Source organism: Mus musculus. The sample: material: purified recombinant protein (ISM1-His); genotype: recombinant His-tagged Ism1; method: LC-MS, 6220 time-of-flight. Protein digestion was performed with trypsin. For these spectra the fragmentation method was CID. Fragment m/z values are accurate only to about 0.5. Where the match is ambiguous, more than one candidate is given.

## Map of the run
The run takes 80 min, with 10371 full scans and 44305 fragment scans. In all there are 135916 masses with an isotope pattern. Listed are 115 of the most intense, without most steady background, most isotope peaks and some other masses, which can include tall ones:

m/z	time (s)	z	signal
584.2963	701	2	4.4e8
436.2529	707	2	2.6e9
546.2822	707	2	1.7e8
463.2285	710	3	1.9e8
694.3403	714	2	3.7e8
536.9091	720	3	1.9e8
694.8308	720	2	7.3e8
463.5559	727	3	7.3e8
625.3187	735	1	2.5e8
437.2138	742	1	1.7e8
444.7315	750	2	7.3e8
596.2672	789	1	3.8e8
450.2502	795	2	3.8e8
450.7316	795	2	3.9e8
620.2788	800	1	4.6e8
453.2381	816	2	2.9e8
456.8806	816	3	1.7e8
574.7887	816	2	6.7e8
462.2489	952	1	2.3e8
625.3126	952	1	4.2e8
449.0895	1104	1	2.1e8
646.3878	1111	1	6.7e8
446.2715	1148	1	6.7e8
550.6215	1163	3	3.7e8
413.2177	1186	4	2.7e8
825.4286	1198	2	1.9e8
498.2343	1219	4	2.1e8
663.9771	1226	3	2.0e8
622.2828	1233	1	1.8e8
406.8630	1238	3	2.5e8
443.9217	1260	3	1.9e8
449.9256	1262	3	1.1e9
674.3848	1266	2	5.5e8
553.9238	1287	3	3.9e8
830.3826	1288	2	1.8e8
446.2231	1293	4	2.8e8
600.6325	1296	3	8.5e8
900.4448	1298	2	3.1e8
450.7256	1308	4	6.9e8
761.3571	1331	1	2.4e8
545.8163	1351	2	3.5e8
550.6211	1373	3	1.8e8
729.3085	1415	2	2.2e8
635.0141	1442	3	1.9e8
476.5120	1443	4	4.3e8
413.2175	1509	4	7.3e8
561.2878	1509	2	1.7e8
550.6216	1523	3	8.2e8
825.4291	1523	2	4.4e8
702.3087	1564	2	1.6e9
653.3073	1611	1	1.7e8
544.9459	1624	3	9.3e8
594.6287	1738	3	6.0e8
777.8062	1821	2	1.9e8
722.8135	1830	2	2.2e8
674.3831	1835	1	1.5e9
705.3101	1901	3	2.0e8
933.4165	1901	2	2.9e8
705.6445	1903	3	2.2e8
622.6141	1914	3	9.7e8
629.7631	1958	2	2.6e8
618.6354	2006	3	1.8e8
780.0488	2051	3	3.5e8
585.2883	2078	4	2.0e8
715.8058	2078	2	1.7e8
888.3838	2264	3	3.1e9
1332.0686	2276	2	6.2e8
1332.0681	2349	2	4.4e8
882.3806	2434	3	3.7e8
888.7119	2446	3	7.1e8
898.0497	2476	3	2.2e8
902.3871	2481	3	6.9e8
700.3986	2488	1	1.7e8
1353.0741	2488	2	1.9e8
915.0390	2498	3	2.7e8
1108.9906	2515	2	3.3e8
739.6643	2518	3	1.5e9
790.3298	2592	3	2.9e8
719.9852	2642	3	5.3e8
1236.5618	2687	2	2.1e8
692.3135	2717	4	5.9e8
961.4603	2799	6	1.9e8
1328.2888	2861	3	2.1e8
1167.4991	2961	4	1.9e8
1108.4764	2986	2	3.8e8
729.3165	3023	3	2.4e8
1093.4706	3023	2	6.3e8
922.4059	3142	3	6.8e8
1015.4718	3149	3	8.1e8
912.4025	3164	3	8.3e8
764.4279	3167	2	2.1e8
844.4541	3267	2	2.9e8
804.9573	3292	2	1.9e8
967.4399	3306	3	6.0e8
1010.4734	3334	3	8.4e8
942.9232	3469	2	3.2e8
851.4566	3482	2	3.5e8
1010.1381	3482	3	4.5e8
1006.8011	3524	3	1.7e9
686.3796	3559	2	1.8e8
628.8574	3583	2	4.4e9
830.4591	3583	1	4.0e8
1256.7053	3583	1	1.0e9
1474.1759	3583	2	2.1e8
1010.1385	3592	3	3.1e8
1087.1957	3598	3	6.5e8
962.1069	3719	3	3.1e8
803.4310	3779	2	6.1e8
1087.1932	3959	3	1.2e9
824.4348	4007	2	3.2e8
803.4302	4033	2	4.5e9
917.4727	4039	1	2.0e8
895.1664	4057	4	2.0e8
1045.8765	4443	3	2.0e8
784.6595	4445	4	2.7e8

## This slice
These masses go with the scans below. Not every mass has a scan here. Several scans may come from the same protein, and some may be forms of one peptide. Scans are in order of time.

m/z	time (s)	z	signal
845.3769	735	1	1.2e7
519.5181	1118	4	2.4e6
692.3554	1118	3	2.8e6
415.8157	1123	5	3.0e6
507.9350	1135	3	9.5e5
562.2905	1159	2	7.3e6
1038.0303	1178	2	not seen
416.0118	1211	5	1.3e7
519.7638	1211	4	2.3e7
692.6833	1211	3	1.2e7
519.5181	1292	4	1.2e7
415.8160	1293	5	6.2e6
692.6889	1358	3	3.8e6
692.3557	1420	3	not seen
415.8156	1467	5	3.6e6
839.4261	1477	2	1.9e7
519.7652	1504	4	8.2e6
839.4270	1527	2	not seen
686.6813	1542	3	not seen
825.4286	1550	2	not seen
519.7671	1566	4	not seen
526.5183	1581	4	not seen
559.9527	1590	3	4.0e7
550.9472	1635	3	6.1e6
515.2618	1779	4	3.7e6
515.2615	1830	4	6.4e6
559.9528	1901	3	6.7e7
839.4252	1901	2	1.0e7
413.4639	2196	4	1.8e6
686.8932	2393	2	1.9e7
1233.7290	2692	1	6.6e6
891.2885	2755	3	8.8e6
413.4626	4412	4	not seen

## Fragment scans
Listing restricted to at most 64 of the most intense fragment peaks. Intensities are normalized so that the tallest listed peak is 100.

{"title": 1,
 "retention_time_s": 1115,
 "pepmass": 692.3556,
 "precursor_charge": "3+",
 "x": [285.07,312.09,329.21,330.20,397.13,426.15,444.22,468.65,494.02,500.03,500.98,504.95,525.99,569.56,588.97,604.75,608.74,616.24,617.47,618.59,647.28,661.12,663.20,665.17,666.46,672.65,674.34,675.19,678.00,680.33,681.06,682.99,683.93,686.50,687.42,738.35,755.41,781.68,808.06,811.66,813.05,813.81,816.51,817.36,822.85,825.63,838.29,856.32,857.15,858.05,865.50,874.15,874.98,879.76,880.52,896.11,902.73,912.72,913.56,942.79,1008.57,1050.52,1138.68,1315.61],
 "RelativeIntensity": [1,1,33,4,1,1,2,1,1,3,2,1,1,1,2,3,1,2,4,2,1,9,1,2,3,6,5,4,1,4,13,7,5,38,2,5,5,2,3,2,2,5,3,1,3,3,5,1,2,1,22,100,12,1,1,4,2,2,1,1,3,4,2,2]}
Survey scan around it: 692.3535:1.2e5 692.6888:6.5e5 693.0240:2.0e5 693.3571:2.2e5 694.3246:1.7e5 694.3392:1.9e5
Top hit: QRFPPETGHPSLQRDGPR
Reliability: 0.99
Source protein: Isthmin-1 (Ism1, A2ATD1)
Fragment assignments: y(3) at 329.21 | y(4) at 444.22 | y(12)^2 at 661.12 | y(16)^2 at 896.11 | b(6) at 755.41 | b(9) at 1050.52 | b(12)^2 at 674.34 | b(14)^2 at 816.51 | b(15)^2 at 874.15 | b(16)^2 at 902.73 | y(9)-17 at 1008.57 | precursor-18^3 at 686.50

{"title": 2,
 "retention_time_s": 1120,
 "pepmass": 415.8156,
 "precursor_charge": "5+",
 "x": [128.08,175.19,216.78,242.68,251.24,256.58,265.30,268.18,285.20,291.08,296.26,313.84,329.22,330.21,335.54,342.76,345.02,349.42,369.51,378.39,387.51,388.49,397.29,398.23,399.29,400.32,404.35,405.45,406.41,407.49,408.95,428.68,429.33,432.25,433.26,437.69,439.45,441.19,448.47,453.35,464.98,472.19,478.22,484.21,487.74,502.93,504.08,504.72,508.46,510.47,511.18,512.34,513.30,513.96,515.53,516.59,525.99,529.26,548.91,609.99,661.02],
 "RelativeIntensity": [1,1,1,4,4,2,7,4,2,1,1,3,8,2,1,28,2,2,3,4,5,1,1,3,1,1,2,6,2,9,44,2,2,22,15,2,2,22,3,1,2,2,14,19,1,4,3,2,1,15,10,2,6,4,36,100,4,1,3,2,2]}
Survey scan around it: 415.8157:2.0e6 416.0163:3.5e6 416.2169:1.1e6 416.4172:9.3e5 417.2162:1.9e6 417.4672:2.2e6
Top hit: QRFPPETGHPSLQRDGPR
Reliability: 0.99
Source protein: Isthmin-1 (Ism1, A2ATD1)
Fragment assignments: y(3) at 329.22 | y(9)^2 at 513.30 | y(9)^3 at 342.76 | y(11)^3 at 407.49 | y(12)^2 at 661.02 | y(12)^3 at 441.19 | y(13)^3 at 484.21 | y(14)^3 at 516.59 | b(3) at 432.25 | b(9)^2 at 525.99 | y(14)-18^3 at 510.47 | b(2)-17 at 268.18 | b(4)-18 at 511.18 | b(4)-18 isotope at 512.34

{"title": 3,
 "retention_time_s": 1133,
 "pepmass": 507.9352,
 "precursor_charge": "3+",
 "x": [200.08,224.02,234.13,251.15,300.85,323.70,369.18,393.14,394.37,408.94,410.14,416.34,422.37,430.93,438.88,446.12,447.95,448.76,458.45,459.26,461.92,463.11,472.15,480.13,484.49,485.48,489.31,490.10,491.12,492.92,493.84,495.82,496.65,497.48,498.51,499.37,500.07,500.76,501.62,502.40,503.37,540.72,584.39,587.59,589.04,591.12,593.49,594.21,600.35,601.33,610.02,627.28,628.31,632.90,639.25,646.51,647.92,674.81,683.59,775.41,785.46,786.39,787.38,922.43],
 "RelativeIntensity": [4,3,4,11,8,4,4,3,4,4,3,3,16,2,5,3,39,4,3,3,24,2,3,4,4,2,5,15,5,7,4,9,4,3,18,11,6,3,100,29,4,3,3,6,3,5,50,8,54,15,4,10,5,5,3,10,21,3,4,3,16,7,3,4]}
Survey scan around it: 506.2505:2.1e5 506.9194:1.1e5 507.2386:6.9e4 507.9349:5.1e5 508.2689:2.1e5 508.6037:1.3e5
Top hit: RFPPETGHPSLQR
Reliability: 0.99
Source protein: Isthmin-1 (Ism1, A2ATD1)
Fragment assignments: y(3) at 416.34 | y(5) at 600.35 | y(5)^2 at 300.85 | y(8)^2 at 447.95 | y(12)^2 at 683.59 | b(4) at 498.51 | b(5) at 627.28 | b(7) at 785.46 | b(8) at 922.43 | b(8)^2 at 461.92 | y(5) isotope at 601.33 | b(5) isotope at 628.31 | b(7) isotope at 786.39

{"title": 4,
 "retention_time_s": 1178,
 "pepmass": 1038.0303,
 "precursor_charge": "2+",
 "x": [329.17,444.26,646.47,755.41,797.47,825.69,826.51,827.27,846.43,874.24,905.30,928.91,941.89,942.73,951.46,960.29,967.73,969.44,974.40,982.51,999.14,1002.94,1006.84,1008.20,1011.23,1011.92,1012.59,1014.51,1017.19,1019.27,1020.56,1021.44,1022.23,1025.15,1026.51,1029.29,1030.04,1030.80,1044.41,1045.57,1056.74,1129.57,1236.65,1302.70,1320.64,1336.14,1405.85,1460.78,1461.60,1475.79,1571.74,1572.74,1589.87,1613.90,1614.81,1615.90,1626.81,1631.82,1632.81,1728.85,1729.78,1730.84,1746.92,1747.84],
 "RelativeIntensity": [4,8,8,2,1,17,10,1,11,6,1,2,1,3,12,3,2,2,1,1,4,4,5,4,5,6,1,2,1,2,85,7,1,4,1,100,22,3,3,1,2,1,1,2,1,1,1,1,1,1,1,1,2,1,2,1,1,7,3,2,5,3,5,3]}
The same neutral mass as scan 1, at another charge. The peaks in common include scan 1's b(6), y(3) and y(4).
Top hit: QRFPPETGHPSLQRDGPR
Reliability: 0.90
Source protein: Isthmin-1 (Ism1, A2ATD1)
Fragment assignments: y(3) at 329.17 | y(4) at 444.26 | b(6) at 755.41 | b(14) at 1631.82 | b(15) at 1746.92 | b(17)^2 at 951.46 | b(14)-17 at 1614.81 | b(15)-17 at 1729.78 | precursor-18^2 at 1029.29 | b(14)-17 isotope at 1615.90 | b(14) isotope at 1632.81 | b(15)-17 isotope at 1730.84 | b(15) isotope at 1747.84

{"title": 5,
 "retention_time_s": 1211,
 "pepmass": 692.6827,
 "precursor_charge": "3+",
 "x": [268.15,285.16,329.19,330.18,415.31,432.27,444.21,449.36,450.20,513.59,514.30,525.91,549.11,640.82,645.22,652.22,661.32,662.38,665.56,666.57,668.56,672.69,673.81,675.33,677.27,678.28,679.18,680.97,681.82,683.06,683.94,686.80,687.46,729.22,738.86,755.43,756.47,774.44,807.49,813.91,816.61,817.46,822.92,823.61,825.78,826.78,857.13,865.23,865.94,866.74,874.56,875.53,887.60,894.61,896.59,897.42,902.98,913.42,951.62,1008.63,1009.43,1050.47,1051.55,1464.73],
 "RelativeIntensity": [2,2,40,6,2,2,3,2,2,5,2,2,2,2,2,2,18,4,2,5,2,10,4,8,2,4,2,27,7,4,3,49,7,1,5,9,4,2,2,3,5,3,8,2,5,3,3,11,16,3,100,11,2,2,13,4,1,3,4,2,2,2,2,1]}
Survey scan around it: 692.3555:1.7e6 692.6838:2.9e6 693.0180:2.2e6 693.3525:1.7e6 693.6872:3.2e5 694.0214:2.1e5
Compared with scan 4, this peptide measures about 0.98 Da heavier. The peaks in common include that scan's b(6), b(17)^2, y(3) and y(4).
Top hit: QRFPPETGHPSLQ[Deamidated]RDGPR
Reliability: 0.95
Source protein: Isthmin-1 (Ism1, A2ATD1)
Fragment assignments: y(3) at 329.19 | y(4) at 444.21 | y(12)^2 at 661.32 | y(15)^2 at 822.92 | y(16)^2 at 896.59 | b(2) at 285.16 | b(3) at 432.27 | b(6) at 755.43 | b(8) at 913.42 | b(9) at 1050.47 | b(13)^2 at 738.86 | b(15)^2 at 874.56 | b(17)^2 at 951.62 | y(15)-18^2 at 813.91 | y(16)-18^2 at 887.60 | b(2)-17 at 268.15 | b(15)-18^2 at 865.23 | precursor-18^3 at 686.80 | b(6) isotope at 756.47

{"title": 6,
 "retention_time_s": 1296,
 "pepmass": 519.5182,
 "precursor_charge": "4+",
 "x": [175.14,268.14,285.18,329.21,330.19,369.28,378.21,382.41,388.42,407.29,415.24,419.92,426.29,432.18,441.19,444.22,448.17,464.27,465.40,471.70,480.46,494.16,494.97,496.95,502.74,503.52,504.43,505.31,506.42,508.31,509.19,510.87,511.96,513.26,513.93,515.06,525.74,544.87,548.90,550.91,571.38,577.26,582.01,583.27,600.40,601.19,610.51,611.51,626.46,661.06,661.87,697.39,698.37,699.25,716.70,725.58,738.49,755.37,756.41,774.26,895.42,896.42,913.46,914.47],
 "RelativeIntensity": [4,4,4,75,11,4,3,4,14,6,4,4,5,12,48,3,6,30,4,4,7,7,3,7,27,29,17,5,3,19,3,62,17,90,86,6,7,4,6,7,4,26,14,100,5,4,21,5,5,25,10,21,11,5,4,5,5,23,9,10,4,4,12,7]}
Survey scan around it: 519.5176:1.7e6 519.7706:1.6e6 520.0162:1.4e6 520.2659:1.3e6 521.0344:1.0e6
The same neutral mass as scan 1, in a different charge state, but 3 min later. Recurring here: that scan's b(6), y(3), y(4) and y(12)^2.
Top hit: QRFPPETGHPSLQRDGPR
Reliability: 0.99
Source protein: Isthmin-1 (Ism1, A2ATD1)
Fragment assignments: y(1) at 175.14 | y(3) at 329.21 | y(4) at 444.22 | y(5) at 600.40 | y(9)^2 at 513.26 | y(10)^2 at 582.01 | y(10)^3 at 388.42 | y(11)^2 at 610.51 | y(12)^2 at 661.06 | y(12)^3 at 441.19 | y(13)^2 at 725.58 | y(14)^2 at 774.26 | b(2) at 285.18 | b(3) at 432.18 | b(5) at 626.46 | b(6) at 755.37 | b(8) at 913.46 | b(9)^2 at 525.74 | y(4)-18 at 426.29 | b(2)-17 at 268.14 | b(3)-17 at 415.24 | b(8)-18 at 895.42 | b(15)^3 or y(5)-17 at 583.27 | b(6) isotope at 756.41 | b(8) isotope at 914.47

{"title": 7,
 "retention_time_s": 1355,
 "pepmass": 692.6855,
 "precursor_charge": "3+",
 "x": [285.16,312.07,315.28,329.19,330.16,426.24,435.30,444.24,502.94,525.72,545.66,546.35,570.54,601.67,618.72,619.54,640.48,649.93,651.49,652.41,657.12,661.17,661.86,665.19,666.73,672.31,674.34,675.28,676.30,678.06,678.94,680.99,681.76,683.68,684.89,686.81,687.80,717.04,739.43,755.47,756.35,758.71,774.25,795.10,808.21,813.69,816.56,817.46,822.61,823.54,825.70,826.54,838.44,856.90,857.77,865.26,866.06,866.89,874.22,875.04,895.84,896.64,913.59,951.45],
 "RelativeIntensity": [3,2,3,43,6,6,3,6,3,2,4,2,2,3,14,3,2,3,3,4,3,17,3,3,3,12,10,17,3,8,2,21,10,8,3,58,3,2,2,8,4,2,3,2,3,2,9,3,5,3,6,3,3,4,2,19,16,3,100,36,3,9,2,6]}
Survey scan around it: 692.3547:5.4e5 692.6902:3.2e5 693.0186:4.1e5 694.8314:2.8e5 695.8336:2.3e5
Same precursor as scan 5, but 2 min later. Shared peaks include that scan's b(2), b(6), b(8), b(15)^2, y(3), y(4), y(12)^2 and y(16)^2.
Top hit: QRFPPETGHPSLQ[Deamidated]RDGPR
Reliability: 0.80
Lower-ranked matches: QRFPPETGHPSLQRDGPR as its M+1 isotope 0.15
A deamidated peptide is hard to tell from a heavier isotope of the unmodified one.
Source protein: Isthmin-1 (Ism1, A2ATD1)
Fragment assignments (first sequence): y(3) at 329.19 | y(4) at 444.24 | y(12)^2 at 661.17 | y(16)^2 at 896.64 | b(2) at 285.16 | b(6) at 755.47 | b(8) at 913.59 | b(12)^2 at 674.34 | b(15)^2 at 874.22 | y(4)-18 at 426.24 | b(7)-18 at 838.44 | precursor-18^3 at 686.81 | b(6) isotope at 756.35

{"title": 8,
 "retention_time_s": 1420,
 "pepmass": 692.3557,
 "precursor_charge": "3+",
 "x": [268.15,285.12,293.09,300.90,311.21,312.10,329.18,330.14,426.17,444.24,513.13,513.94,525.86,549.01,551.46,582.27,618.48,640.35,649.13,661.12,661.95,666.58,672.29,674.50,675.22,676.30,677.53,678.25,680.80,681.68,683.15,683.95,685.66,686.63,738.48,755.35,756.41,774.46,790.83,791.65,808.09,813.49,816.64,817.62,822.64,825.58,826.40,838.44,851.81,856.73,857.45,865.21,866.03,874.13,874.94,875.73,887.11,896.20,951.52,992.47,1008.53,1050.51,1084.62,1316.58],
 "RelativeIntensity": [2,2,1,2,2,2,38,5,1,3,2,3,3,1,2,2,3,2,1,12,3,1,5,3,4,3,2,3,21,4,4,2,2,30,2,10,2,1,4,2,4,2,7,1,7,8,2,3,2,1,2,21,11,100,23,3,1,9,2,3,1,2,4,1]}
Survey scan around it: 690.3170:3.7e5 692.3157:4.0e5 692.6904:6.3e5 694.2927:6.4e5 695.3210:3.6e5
Same precursor as scan 1, but 5 min later. Recurring here: that scan's b(9), b(12)^2, b(14)^2, b(15)^2, y(3), y(4), y(12)^2 and y(16)^2.
Top hit: QRFPPETGHPSLQRDGPR
Reliability: 0.99
Source protein: Isthmin-1 (Ism1, A2ATD1)
Fragment assignments: y(3) at 329.18 | y(4) at 444.24 | y(12)^2 at 661.12 | y(15)^2 at 822.64 | y(16)^2 at 896.20 | b(6) at 755.35 | b(9) at 1050.51 | b(9)^2 at 525.86 | b(12)^2 at 674.50 | b(14)^2 at 816.64 | b(15)^2 at 874.13 | y(3)-17 at 312.10 | y(15)-18^2 at 813.49 | b(7)-18 at 838.44 | b(15)-18^2 at 865.21 | precursor-18^3 at 686.63 | b(6) isotope at 756.41

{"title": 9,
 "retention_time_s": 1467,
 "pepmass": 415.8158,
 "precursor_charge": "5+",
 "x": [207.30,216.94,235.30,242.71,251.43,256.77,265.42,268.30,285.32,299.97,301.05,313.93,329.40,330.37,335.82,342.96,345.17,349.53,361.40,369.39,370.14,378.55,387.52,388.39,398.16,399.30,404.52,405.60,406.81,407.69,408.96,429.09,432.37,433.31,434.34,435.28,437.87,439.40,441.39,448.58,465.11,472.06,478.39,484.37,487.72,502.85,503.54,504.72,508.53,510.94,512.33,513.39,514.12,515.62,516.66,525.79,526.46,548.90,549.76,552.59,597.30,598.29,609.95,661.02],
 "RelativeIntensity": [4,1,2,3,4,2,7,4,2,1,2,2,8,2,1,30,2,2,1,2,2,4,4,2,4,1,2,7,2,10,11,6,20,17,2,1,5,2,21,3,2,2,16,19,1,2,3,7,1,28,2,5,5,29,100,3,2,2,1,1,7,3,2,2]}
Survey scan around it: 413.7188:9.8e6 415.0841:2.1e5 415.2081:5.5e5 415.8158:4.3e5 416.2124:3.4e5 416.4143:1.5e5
Same precursor as scan 2, but 6 min later. Recurring here: scan 2's b(3), y(3), y(9)^2 and y(9)^3.
Top hit: QRFPPETGHPSLQRDGPR
Reliability: 0.99
Source protein: Isthmin-1 (Ism1, A2ATD1)
Fragment assignments: y(3) at 329.40 | y(9)^2 at 513.39 | y(9)^3 at 342.96 | b(3) at 432.37 | y(14)^3 or b(9)-18^2 at 516.66

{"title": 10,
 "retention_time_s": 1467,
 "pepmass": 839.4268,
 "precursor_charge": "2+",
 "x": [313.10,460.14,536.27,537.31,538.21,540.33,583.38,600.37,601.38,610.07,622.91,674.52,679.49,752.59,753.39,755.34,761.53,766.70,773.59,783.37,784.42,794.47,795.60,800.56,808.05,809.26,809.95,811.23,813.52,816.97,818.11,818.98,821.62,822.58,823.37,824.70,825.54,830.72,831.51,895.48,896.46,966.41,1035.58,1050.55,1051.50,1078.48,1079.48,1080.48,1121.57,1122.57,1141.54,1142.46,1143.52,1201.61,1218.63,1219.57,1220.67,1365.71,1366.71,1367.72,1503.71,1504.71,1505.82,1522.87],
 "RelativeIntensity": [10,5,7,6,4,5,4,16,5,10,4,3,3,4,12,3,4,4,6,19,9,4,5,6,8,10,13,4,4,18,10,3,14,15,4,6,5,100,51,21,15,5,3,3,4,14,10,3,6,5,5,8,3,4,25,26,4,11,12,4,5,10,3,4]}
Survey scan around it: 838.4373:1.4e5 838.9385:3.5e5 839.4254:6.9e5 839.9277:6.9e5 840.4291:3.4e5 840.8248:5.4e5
Relative to scan 3, this peptide measures about 156.06 Da heavier. Shared peaks include that scan's y(5). Moved by the same mass, divided by the ion's charge: that scan's b(5) to 783.37 (b(6) here), b(8) to 1078.48 (b(9) here), y(12)^2 to 761.53 (y(13)^2 here).
Top hit: [Formyl]-QRFPPETGHPSLQR
Reliability: 0.85
Source protein: Isthmin-1 (Ism1, A2ATD1)
Fragment assignments: y(5) at 600.37 | y(7) at 794.47 | y(8) at 895.48 | y(10) at 1121.57 | y(11) at 1218.63 | y(11)^2 at 610.07 | y(12) at 1365.71 | y(13)^2 at 761.53 | b(2) at 313.10 | b(3) at 460.14 | b(6) at 783.37 | b(9) at 1078.48 | b(13) at 1503.71 | y(5)-17 at 583.38 | y(11)-17 at 1201.61 | y(13)-17 at 1504.71 | b(4)-17 at 540.33 | a(6) at 755.34 | a(9) at 1050.55 | precursor-18^2 at 830.72 | y(5) isotope at 601.38 | b(6) isotope at 784.42 | y(8) isotope at 896.46 | b(9) isotope at 1079.48 | y(10) isotope at 1122.57 | y(12) isotope at 1366.71 | y(13)-17 isotope at 1505.82

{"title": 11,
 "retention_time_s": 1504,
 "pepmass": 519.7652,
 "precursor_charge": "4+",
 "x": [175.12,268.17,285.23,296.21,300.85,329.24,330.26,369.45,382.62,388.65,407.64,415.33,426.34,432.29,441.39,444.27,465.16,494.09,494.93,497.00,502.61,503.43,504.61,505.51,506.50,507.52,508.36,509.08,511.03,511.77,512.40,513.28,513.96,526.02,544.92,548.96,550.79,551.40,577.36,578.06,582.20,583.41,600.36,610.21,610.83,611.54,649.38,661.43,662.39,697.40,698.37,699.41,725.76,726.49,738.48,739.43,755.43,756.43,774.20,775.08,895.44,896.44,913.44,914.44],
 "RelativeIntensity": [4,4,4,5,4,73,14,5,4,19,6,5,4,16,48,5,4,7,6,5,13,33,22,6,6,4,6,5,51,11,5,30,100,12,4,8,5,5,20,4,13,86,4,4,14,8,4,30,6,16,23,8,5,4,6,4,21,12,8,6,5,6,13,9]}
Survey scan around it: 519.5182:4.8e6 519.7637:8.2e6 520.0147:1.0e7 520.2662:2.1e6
Same neutral mass as scan 5, in a different charge state, but 5 min later. The peaks in common include scan 5's b(2), b(3), b(6), b(8), y(3), y(4) and y(12)^2.
Top hit: QRFPPETGHPSLQ[Deamidated]RDGPR
Reliability: 0.95
Source protein: Isthmin-1 (Ism1, A2ATD1)
Fragment assignments: y(1) at 175.12 | y(3) at 329.24 | y(4) at 444.27 | y(5) at 600.36 | y(9)^2 at 513.96 | y(10)^3 at 388.65 | y(11)^2 at 610.83 | y(12)^2 at 661.43 | y(12)^3 at 441.39 | b(2) at 285.23 | b(3) at 432.29 | b(6) at 755.43 | b(8) at 913.44 | b(9)^2 at 526.02 | y(4)-18 at 426.34 | b(2)-17 at 268.17 | b(3)-17 at 415.33 | b(4)-17 at 512.40 | b(8)-18 at 895.44 | y(10)^2 or y(5)-18 at 582.20 | b(15)^3 or y(5)-17 at 583.41 | b(6) isotope at 756.43 | b(8) isotope at 914.44

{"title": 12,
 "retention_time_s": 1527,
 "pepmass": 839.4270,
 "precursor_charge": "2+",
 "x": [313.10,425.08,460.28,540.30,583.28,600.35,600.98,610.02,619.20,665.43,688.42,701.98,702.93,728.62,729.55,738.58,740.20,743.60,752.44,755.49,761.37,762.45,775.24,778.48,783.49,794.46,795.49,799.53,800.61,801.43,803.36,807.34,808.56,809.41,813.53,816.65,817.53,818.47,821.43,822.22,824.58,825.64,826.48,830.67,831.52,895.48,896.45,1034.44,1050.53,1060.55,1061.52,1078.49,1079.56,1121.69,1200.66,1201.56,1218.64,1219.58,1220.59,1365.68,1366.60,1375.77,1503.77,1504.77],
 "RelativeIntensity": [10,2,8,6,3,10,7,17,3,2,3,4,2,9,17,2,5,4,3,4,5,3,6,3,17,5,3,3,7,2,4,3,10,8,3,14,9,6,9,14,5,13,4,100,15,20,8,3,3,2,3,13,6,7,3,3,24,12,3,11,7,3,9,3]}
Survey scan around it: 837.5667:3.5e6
The same precursor as scan 10. The peaks in common include scan 10's y(5), y(7), y(8), y(10), y(11), y(11)^2, y(12) and y(13)^2.
Top hit: [Formyl]-QRFPPETGHPSLQR
Reliability: 0.85
Source protein: Isthmin-1 (Ism1, A2ATD1)
Fragment assignments: y(5) at 600.35 | y(7) at 794.46 | y(8) at 895.48 | y(10) at 1121.69 | y(11) at 1218.64 | y(11)^2 at 610.02 | y(12) at 1365.68 | y(13)^2 at 761.37 | b(2) at 313.10 | b(3) at 460.28 | b(6) at 783.49 | b(9) at 1078.49 | b(12) at 1375.77 | b(13) at 1503.77 | y(5)-17 at 583.28 | y(11)-18 at 1200.66 | y(11)-17 at 1201.56 | b(4)-17 at 540.30 | b(9)-18 at 1060.55 | b(9)-17 at 1061.52 | a(6) at 755.49 | a(9) at 1050.53 | precursor-18^2 at 830.67 | y(7) isotope at 795.49 | y(8) isotope at 896.45 | b(9) isotope at 1079.56 | y(11) isotope at 1219.58 | y(12) isotope at 1366.60

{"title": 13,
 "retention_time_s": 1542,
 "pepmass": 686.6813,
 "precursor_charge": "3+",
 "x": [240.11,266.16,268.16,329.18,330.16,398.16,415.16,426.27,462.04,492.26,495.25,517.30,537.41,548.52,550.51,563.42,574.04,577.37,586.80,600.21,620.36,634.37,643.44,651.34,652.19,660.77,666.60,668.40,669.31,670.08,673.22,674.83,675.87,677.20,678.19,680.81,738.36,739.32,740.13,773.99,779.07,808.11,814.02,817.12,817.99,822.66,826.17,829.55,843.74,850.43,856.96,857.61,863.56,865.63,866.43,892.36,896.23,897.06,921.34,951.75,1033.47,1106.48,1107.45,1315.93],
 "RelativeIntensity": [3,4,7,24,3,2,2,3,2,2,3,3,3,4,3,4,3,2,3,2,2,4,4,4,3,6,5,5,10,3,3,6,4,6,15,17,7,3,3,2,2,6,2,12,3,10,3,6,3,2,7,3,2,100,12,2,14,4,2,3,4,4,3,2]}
Against scan 2, this peptide measures about 17.02 Da lighter. Shared peaks include that scan's y(3). Shifted by that mass, divided by the ion's charge: that scan's b(3) to 415.16, b(9)^2 to 517.30.
Top hit: [Gln->pyro-Glu]-QRFPPETGHPSLQRDGPR
Reliability: 0.99
Source protein: Isthmin-1 (Ism1, A2ATD1)
Fragment assignments: y(3) at 329.18 | y(14)^2 at 773.99 | y(15)^2 at 822.66 | b(2) at 268.16 | b(3) at 415.16 | b(6) at 738.36 | b(9) at 1033.47 | b(9)^2 at 517.30 | b(14)^2 at 808.11 | b(15)^2 at 865.63 | y(4)-18 at 426.27 | b(3)-17 at 398.16 | b(4)-17 at 495.25 | a(2) at 240.11 | y(16)^2 or b(8) at 896.23 | precursor-18^3 at 680.81 | b(6) isotope at 739.32

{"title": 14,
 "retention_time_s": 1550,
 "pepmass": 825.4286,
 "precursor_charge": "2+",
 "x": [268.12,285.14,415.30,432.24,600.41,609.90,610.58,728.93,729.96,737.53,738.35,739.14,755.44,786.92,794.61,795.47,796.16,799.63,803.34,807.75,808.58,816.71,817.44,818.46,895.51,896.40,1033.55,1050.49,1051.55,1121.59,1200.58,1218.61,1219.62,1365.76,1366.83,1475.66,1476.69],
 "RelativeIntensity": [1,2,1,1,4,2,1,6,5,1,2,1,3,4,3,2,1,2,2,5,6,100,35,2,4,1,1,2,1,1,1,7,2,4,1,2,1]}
Relative to scan 10, this peptide measures about 28.00 Da lighter. The peaks in common include that scan's y(5), y(7), y(11) and y(12). Moved by the same mass: scan 10's b(6) to 755.44, b(9) to 1050.49.
Top hit: QRFPPETGHPSLQR
Reliability: 0.99
Source protein: Isthmin-1 (Ism1, A2ATD1)
Fragment assignments: y(5) at 600.41 | y(7) at 794.61 | y(11) at 1218.61 | y(12) at 1365.76 | b(6) at 755.44 | b(9) at 1050.49 | b(6)-17 at 738.35 | precursor-18^2 at 816.71 | b(9) isotope at 1051.55 | y(11) isotope at 1219.62 | y(12) isotope at 1366.83

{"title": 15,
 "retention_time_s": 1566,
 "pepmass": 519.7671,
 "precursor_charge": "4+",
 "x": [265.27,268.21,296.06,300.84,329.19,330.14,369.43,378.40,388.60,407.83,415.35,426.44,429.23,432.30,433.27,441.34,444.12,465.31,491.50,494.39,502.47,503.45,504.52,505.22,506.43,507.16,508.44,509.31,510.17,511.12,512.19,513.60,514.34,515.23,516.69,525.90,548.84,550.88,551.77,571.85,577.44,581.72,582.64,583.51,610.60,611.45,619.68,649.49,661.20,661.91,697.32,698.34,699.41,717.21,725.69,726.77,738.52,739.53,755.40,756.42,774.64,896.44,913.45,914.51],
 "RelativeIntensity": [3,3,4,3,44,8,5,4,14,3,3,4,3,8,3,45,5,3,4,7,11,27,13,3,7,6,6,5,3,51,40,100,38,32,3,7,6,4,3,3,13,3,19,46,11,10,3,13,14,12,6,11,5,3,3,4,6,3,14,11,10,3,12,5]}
Same precursor as scan 11. The peaks in common include that scan's b(6), b(8), b(9)^2, y(3), y(9)^2, y(10)^3, y(12)^2 and y(12)^3.
Top hit: QRFPPETGHPSLQ[Deamidated]RDGPR
Reliability: 0.80
Lower-ranked matches: QRFPPETGHPSLQRDGPR as its M+1 isotope 0.15
A deamidated peptide is hard to tell from a heavier isotope of the unmodified one.
Source protein: Isthmin-1 (Ism1, A2ATD1)
Fragment assignments (first sequence): y(3) at 329.19 | y(9)^2 at 513.60 | y(10)^2 at 582.64 | y(10)^3 at 388.60 | y(12)^2 at 661.20 | y(12)^3 at 441.34 | y(14)^2 at 774.64 | b(3) at 432.30 | b(6) at 755.40 | b(8) at 913.45 | b(9)^2 at 525.90 | b(15)^3 at 583.51 | b(3) isotope at 433.27 | b(8) isotope at 914.51

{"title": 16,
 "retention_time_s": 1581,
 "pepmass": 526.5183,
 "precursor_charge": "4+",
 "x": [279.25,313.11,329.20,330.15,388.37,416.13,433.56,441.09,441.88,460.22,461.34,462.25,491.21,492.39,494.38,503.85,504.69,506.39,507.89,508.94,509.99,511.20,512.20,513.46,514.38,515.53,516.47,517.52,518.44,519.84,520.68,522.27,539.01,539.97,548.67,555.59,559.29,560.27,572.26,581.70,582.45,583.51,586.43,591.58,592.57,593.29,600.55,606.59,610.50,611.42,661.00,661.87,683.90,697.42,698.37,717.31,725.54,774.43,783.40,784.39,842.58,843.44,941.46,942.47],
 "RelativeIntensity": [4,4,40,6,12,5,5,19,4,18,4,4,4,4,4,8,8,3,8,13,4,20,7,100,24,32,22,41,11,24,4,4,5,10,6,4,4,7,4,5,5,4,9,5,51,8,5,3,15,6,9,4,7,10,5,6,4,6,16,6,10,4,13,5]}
Against scan 8, this peptide measures about 28.00 Da heavier. Shared peaks include scan 8's y(3) and y(12)^2. Moved by the same mass, divided by the ion's charge: that scan's b(6) to 783.40, b(9)^2 to 539.97.
Top hit: [Formyl]-QRFPPETGHPSLQRDGPR
Reliability: 0.85
Source protein: Isthmin-1 (Ism1, A2ATD1)
Fragment assignments: y(3) at 329.20 | y(9)^2 at 513.46 | y(10)^3 at 388.37 | y(11)^2 at 610.50 | y(12)^2 at 661.00 | y(12)^3 at 441.09 | y(13)^2 at 725.54 | b(2) at 313.11 | b(3) at 460.22 | b(6) at 783.40 | b(8) at 941.46 | b(9)^2 at 539.97 | b(15)^3 at 592.57 | b(3) isotope at 461.34 | b(6) isotope at 784.39 | b(8) isotope at 942.47

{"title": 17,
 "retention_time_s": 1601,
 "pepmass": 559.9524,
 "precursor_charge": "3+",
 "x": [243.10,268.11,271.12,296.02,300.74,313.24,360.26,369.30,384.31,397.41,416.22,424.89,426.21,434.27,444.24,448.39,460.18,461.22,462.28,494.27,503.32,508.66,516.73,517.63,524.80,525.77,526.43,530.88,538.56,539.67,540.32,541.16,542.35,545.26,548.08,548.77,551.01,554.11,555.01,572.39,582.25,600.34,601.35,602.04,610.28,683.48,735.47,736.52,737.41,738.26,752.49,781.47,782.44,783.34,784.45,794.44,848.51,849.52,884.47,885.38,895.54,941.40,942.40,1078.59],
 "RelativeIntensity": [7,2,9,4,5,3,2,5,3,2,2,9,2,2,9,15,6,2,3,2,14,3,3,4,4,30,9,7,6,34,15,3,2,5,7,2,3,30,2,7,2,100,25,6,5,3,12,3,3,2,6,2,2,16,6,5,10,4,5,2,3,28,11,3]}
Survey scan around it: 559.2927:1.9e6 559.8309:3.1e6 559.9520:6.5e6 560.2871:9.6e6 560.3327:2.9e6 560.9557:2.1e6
The same neutral mass as scan 10, in a different charge state, but 2 min later. Recurring here: scan 10's b(2), b(3), b(6), b(9), y(5), y(7) and y(8).
Top hit: [Formyl]-QRFPPETGHPSLQR
Reliability: 0.90
Source protein: Isthmin-1 (Ism1, A2ATD1)
Fragment assignments: y(3) at 416.22 | y(4) at 503.32 | y(5) at 600.34 | y(7) at 794.44 | y(8) at 895.54 | y(8)^2 at 448.39 | y(12)^2 at 683.48 | b(2) at 313.24 | b(3) at 460.18 | b(6) at 783.34 | b(7) at 884.47 | b(8) at 941.40 | b(9) at 1078.59 | b(9)^2 at 539.67 | precursor-18^3 at 554.11 | b(3) isotope at 461.22 | y(5) isotope at 601.35 | b(6) isotope at 784.45 | b(7) isotope at 885.38 | b(8) isotope at 942.40

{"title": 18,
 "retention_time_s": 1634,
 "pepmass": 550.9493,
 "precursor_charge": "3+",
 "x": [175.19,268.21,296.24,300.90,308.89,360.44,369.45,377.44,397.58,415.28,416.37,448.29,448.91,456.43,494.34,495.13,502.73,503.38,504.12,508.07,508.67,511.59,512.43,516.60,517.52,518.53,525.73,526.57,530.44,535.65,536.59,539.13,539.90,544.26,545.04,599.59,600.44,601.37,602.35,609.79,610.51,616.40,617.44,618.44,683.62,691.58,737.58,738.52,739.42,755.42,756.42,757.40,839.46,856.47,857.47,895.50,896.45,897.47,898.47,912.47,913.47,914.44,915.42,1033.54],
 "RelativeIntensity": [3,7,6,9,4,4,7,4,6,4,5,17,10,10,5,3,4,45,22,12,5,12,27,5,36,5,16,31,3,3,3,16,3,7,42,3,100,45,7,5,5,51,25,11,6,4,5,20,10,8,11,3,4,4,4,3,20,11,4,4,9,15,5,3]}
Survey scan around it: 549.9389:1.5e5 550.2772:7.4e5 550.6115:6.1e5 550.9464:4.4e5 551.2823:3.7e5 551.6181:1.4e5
Relative to scan 5, the neutral mass is about 425.20 Da lighter. Moved by the same mass, divided by the ion's charge: scan 5's b(13)^2 to 526.57 (b(9)^2 here), y(12)^2 to 448.29 (y(8)^2 here), y(16)^2 to 683.62 (y(12)^2 here).
Top hit: Q[Deamidated]RFPPETGHPSLQR
Reliability: 0.90
Source protein: Isthmin-1 (Ism1, A2ATD1)
Fragment assignments: y(1) at 175.19 | y(3) at 416.37 | y(4) at 503.38 | y(5) at 600.44 | y(5)^2 at 300.90 | y(6) at 737.58 | y(8) at 895.50 | y(8)^2 at 448.29 | y(12)^2 at 683.62 | y(13)^3 at 508.07 | b(4) at 530.44 | b(6) at 756.42 | b(8) at 914.44 | b(9)^2 at 526.57 | b(2)-18 at 268.21 | b(3)-18 at 415.28 | b(7)-18 at 839.46 | b(8)-18 at 896.45 | b(9)-18 at 1033.54 | b(9)-18^2 at 517.52 | precursor-18^3 at 545.04 | y(5) isotope at 601.37 | b(6) isotope at 757.40 | b(8)-18 isotope at 897.47 | b(8) isotope at 915.42

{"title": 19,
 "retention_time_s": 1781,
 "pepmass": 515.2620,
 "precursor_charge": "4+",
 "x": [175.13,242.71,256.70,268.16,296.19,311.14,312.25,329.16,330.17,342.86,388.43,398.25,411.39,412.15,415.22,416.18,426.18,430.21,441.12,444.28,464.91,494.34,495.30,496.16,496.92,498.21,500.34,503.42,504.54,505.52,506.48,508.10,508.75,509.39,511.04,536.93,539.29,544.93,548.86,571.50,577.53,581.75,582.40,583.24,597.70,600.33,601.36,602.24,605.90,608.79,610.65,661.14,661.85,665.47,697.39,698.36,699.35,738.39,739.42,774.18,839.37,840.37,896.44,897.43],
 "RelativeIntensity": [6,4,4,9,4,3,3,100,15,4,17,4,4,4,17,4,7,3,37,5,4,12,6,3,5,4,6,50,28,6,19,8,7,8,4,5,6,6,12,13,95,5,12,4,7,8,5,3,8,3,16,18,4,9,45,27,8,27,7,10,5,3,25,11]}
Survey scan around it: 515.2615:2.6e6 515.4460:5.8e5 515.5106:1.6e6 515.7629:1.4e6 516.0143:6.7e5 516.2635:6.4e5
The same neutral mass as scan 13, in a different charge state, but 4 min later. Recurring here: that scan's b(2), b(3), b(6), y(3) and y(14)^2.
Top hit: [Gln->pyro-Glu]-QRFPPETGHPSLQRDGPR
Reliability: 0.99
Source protein: Isthmin-1 (Ism1, A2ATD1)
Fragment assignments: y(1) at 175.13 | y(3) at 329.16 | y(4) at 444.28 | y(5) at 600.33 | y(10)^2 at 581.75 | y(10)^3 at 388.43 | y(11)^2 at 610.65 | y(12)^2 at 661.14 | y(12)^3 at 441.12 | y(14)^2 at 774.18 | y(15)^3 at 548.86 | b(2) at 268.16 | b(3) at 415.22 | b(6) at 738.39 | b(7) at 839.37 | b(8) at 896.44 | b(15)^3 at 577.53 | y(4)-18 at 426.18 | b(4)-18 at 494.34 | b(3) isotope at 416.18 | b(6) isotope at 739.42 | b(7) isotope at 840.37 | b(8) isotope at 897.43

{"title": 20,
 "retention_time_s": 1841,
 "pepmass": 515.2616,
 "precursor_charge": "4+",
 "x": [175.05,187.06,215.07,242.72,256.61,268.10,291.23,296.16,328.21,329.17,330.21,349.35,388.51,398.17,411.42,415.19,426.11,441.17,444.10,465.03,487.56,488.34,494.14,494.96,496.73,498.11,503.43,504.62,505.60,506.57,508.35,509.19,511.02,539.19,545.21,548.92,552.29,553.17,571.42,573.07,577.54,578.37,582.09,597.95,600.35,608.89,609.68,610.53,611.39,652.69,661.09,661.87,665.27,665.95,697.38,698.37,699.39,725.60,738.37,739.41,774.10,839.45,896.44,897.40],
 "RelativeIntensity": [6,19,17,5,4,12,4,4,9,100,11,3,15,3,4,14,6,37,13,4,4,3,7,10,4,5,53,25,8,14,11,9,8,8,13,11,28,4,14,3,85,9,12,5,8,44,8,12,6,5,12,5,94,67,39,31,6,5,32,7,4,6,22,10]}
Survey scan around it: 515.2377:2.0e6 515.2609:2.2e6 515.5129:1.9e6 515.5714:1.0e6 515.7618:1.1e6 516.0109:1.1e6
The same precursor as scan 19. Shared peaks include scan 19's y(5), y(10)^2, y(10)^3, y(11)^2, y(12)^2, y(12)^3, y(14)^2 and y(15)^3.
Top hit: [Gln->pyro-Glu]-QRFPPETGHPSLQRDGPR
Reliability: 0.99
Source protein: Isthmin-1 (Ism1, A2ATD1)
Fragment assignments: y(1) at 175.05 | y(3) at 329.17 | y(4) at 444.10 | y(5) at 600.35 | y(10)^2 at 582.09 | y(10)^3 at 388.51 | y(11)^2 at 610.53 | y(12)^2 at 661.09 | y(12)^3 at 441.17 | y(14)^2 at 774.10 | y(15)^3 at 548.92 | b(2) at 268.10 | b(3) at 415.19 | b(4)^2 at 256.61 | b(6) at 738.37 | b(7) at 839.45 | b(8) at 896.44 | b(12)^2 at 665.95 | b(15)^3 at 577.54 | y(4)-18 at 426.11 | b(3)-17 at 398.17 | b(4)-18 at 494.14 | b(9)-18^2 at 508.35 | b(6) isotope at 739.41 | b(8) isotope at 897.40

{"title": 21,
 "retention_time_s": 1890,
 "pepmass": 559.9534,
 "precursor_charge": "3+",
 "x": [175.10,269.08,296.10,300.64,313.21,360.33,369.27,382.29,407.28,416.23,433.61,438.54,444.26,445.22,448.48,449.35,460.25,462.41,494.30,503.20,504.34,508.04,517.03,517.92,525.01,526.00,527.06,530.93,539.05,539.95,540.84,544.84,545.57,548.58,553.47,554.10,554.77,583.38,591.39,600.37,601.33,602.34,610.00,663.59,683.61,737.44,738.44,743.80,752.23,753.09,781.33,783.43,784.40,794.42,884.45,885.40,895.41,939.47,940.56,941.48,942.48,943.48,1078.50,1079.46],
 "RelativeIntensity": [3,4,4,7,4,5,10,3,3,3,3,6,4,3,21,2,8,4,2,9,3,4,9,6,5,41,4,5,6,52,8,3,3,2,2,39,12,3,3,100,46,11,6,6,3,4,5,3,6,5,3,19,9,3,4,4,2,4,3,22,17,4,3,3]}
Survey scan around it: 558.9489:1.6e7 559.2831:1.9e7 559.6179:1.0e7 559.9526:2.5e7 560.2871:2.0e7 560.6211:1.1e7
The same neutral mass as scan 10, in a different charge state, but 7 min later. Shared peaks include scan 10's b(2), b(3), b(6), b(9), y(5), y(7), y(8) and y(11)^2.
Top hit: [Formyl]-QRFPPETGHPSLQR
Reliability: 0.90
Source protein: Isthmin-1 (Ism1, A2ATD1)
Fragment assignments: y(1) at 175.10 | y(3) at 416.23 | y(4) at 503.20 | y(5) at 600.37 | y(6) at 737.44 | y(6)^2 at 369.27 | y(7) at 794.42 | y(8) at 895.41 | y(8)^2 at 448.48 | y(11)^2 at 610.00 | b(2) at 313.21 | b(3) at 460.25 | b(6) at 783.43 | b(7) at 884.45 | b(8) at 941.48 | b(9) at 1078.50 | b(9)^2 at 539.95 | y(5)-17 at 583.38 | precursor-18^3 at 554.10 | y(4) isotope at 504.34 | y(5) isotope at 601.33 | b(6) isotope at 784.40 | b(8) isotope at 942.48 | b(9) isotope at 1079.46

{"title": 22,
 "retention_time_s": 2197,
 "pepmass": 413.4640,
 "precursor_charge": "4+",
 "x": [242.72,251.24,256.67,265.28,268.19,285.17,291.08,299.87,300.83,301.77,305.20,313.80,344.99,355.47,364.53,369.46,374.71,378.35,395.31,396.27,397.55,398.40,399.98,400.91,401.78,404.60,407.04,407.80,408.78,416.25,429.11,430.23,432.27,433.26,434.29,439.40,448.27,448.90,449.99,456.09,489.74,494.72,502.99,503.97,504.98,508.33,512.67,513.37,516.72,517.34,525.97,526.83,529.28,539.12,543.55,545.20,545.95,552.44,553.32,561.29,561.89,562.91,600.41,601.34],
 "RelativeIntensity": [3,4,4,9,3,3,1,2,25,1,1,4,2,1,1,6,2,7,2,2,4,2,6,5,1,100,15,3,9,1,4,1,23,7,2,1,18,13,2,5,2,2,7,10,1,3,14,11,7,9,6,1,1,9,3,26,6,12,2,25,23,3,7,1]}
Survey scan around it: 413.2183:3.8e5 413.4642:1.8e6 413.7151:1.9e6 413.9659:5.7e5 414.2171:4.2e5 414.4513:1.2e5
Top hit: Q[Deamidated]RFPPETGHPSLQR
Reliability: 0.40
Lower-ranked matches: QRFPPETGHPSLQ[Deamidated]R 0.25; QRFPPETGHPSLQR as its M+1 isotope 0.05
Source protein: Isthmin-1 (Ism1, A2ATD1), if the peptide is right
Fragment assignments (first sequence): y(5) at 600.41 | y(5)^2 at 300.83 | y(8)^2 at 448.27 | y(9)^2 at 512.67 | y(10)^2 at 561.29 | y(9)-18^2 at 503.97 | b(9)-18^2 at 517.34 | y(5) isotope at 601.34

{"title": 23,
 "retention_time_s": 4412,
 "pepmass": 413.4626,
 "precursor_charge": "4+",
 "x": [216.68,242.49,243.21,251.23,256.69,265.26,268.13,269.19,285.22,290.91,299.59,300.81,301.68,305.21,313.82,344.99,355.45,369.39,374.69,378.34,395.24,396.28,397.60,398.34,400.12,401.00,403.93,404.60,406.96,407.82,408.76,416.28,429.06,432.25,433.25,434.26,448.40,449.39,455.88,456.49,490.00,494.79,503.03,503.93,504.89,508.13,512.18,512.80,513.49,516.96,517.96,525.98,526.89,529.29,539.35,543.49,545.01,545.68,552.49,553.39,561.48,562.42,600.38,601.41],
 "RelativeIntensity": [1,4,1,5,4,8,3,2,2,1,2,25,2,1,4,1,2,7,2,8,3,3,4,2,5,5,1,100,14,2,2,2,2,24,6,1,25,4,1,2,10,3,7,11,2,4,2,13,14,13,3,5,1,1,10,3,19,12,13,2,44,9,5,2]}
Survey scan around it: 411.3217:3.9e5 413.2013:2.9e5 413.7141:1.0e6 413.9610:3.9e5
Top hit: QRFPPETGHPSLQR as its M+1 isotope
Reliability: 0.40
Lower-ranked matches: Q[Deamidated]RFPPETGHPSLQR 0.35
Source protein: Isthmin-1 (Ism1, A2ATD1), if the peptide is right
Fragment assignments (first sequence): y(5) at 600.38 | y(5)^2 at 300.81 | y(9)^2 at 512.80 | y(10)^2 at 561.48 | b(3) at 432.25 | y(9)-18^2 at 503.93 | y(10)-18^2 at 552.49 | b(9)-18^2 at 516.96 | y(8)^2 or b(8)-18^2 at 448.40 | b(3) isotope at 433.25 | y(5) isotope at 601.41

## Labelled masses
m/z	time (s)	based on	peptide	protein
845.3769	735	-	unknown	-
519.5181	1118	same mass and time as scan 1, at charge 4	QRFPPETGHPSLQRDGPR	Ism1
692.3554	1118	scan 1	QRFPPETGHPSLQRDGPR	Ism1
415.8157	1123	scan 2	QRFPPETGHPSLQRDGPR	Ism1
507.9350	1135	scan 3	RFPPETGHPSLQR	Ism1
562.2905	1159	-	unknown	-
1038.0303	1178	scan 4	QRFPPETGHPSLQRDGPR	Ism1
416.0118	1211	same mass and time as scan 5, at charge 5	QRFPPETGHPSLQ[Deamidated]RDGPR	Ism1
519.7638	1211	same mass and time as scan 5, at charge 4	QRFPPETGHPSLQ[Deamidated]RDGPR	Ism1
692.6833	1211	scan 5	QRFPPETGHPSLQ[Deamidated]RDGPR	Ism1
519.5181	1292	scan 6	QRFPPETGHPSLQRDGPR	Ism1
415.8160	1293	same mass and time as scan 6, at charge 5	QRFPPETGHPSLQRDGPR	Ism1
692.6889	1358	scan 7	QRFPPETGHPSLQ[Deamidated]RDGPR (uncertain)	Ism1
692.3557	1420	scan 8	QRFPPETGHPSLQRDGPR	Ism1
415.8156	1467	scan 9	QRFPPETGHPSLQRDGPR	Ism1
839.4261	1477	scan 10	[Formyl]-QRFPPETGHPSLQR	Ism1
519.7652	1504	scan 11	QRFPPETGHPSLQ[Deamidated]RDGPR	Ism1
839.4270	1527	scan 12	[Formyl]-QRFPPETGHPSLQR	Ism1
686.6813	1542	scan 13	[Gln->pyro-Glu]-QRFPPETGHPSLQRDGPR	Ism1
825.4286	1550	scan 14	QRFPPETGHPSLQR	Ism1
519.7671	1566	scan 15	QRFPPETGHPSLQ[Deamidated]RDGPR (uncertain)	Ism1
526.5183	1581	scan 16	[Formyl]-QRFPPETGHPSLQRDGPR	Ism1
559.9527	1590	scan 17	[Formyl]-QRFPPETGHPSLQR	Ism1
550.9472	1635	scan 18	Q[Deamidated]RFPPETGHPSLQR	Ism1
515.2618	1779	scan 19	[Gln->pyro-Glu]-QRFPPETGHPSLQRDGPR	Ism1
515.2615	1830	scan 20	[Gln->pyro-Glu]-QRFPPETGHPSLQRDGPR	Ism1
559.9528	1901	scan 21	[Formyl]-QRFPPETGHPSLQR	Ism1
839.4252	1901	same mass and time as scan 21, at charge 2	[Formyl]-QRFPPETGHPSLQR	Ism1
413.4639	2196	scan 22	Q[Deamidated]RFPPETGHPSLQR (only a guess)	Ism1, if the peptide is right
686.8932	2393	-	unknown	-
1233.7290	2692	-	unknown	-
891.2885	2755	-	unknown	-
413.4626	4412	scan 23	QRFPPETGHPSLQR as its M+1 isotope (only a guess)	Ism1, if the peptide is right

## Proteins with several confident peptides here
- Scans 1, 2, 3, 4, 5, 6, 7, 8, 9, 10, 11, 12, 13, 14, 15, 16, 17, 18, 19, 20 and 21: 3 peptides of Isthmin-1 (Ism1, A2ATD1). These scans cover residues 74-91 of its 454 residues. Scans 22 and 23 may belong here too.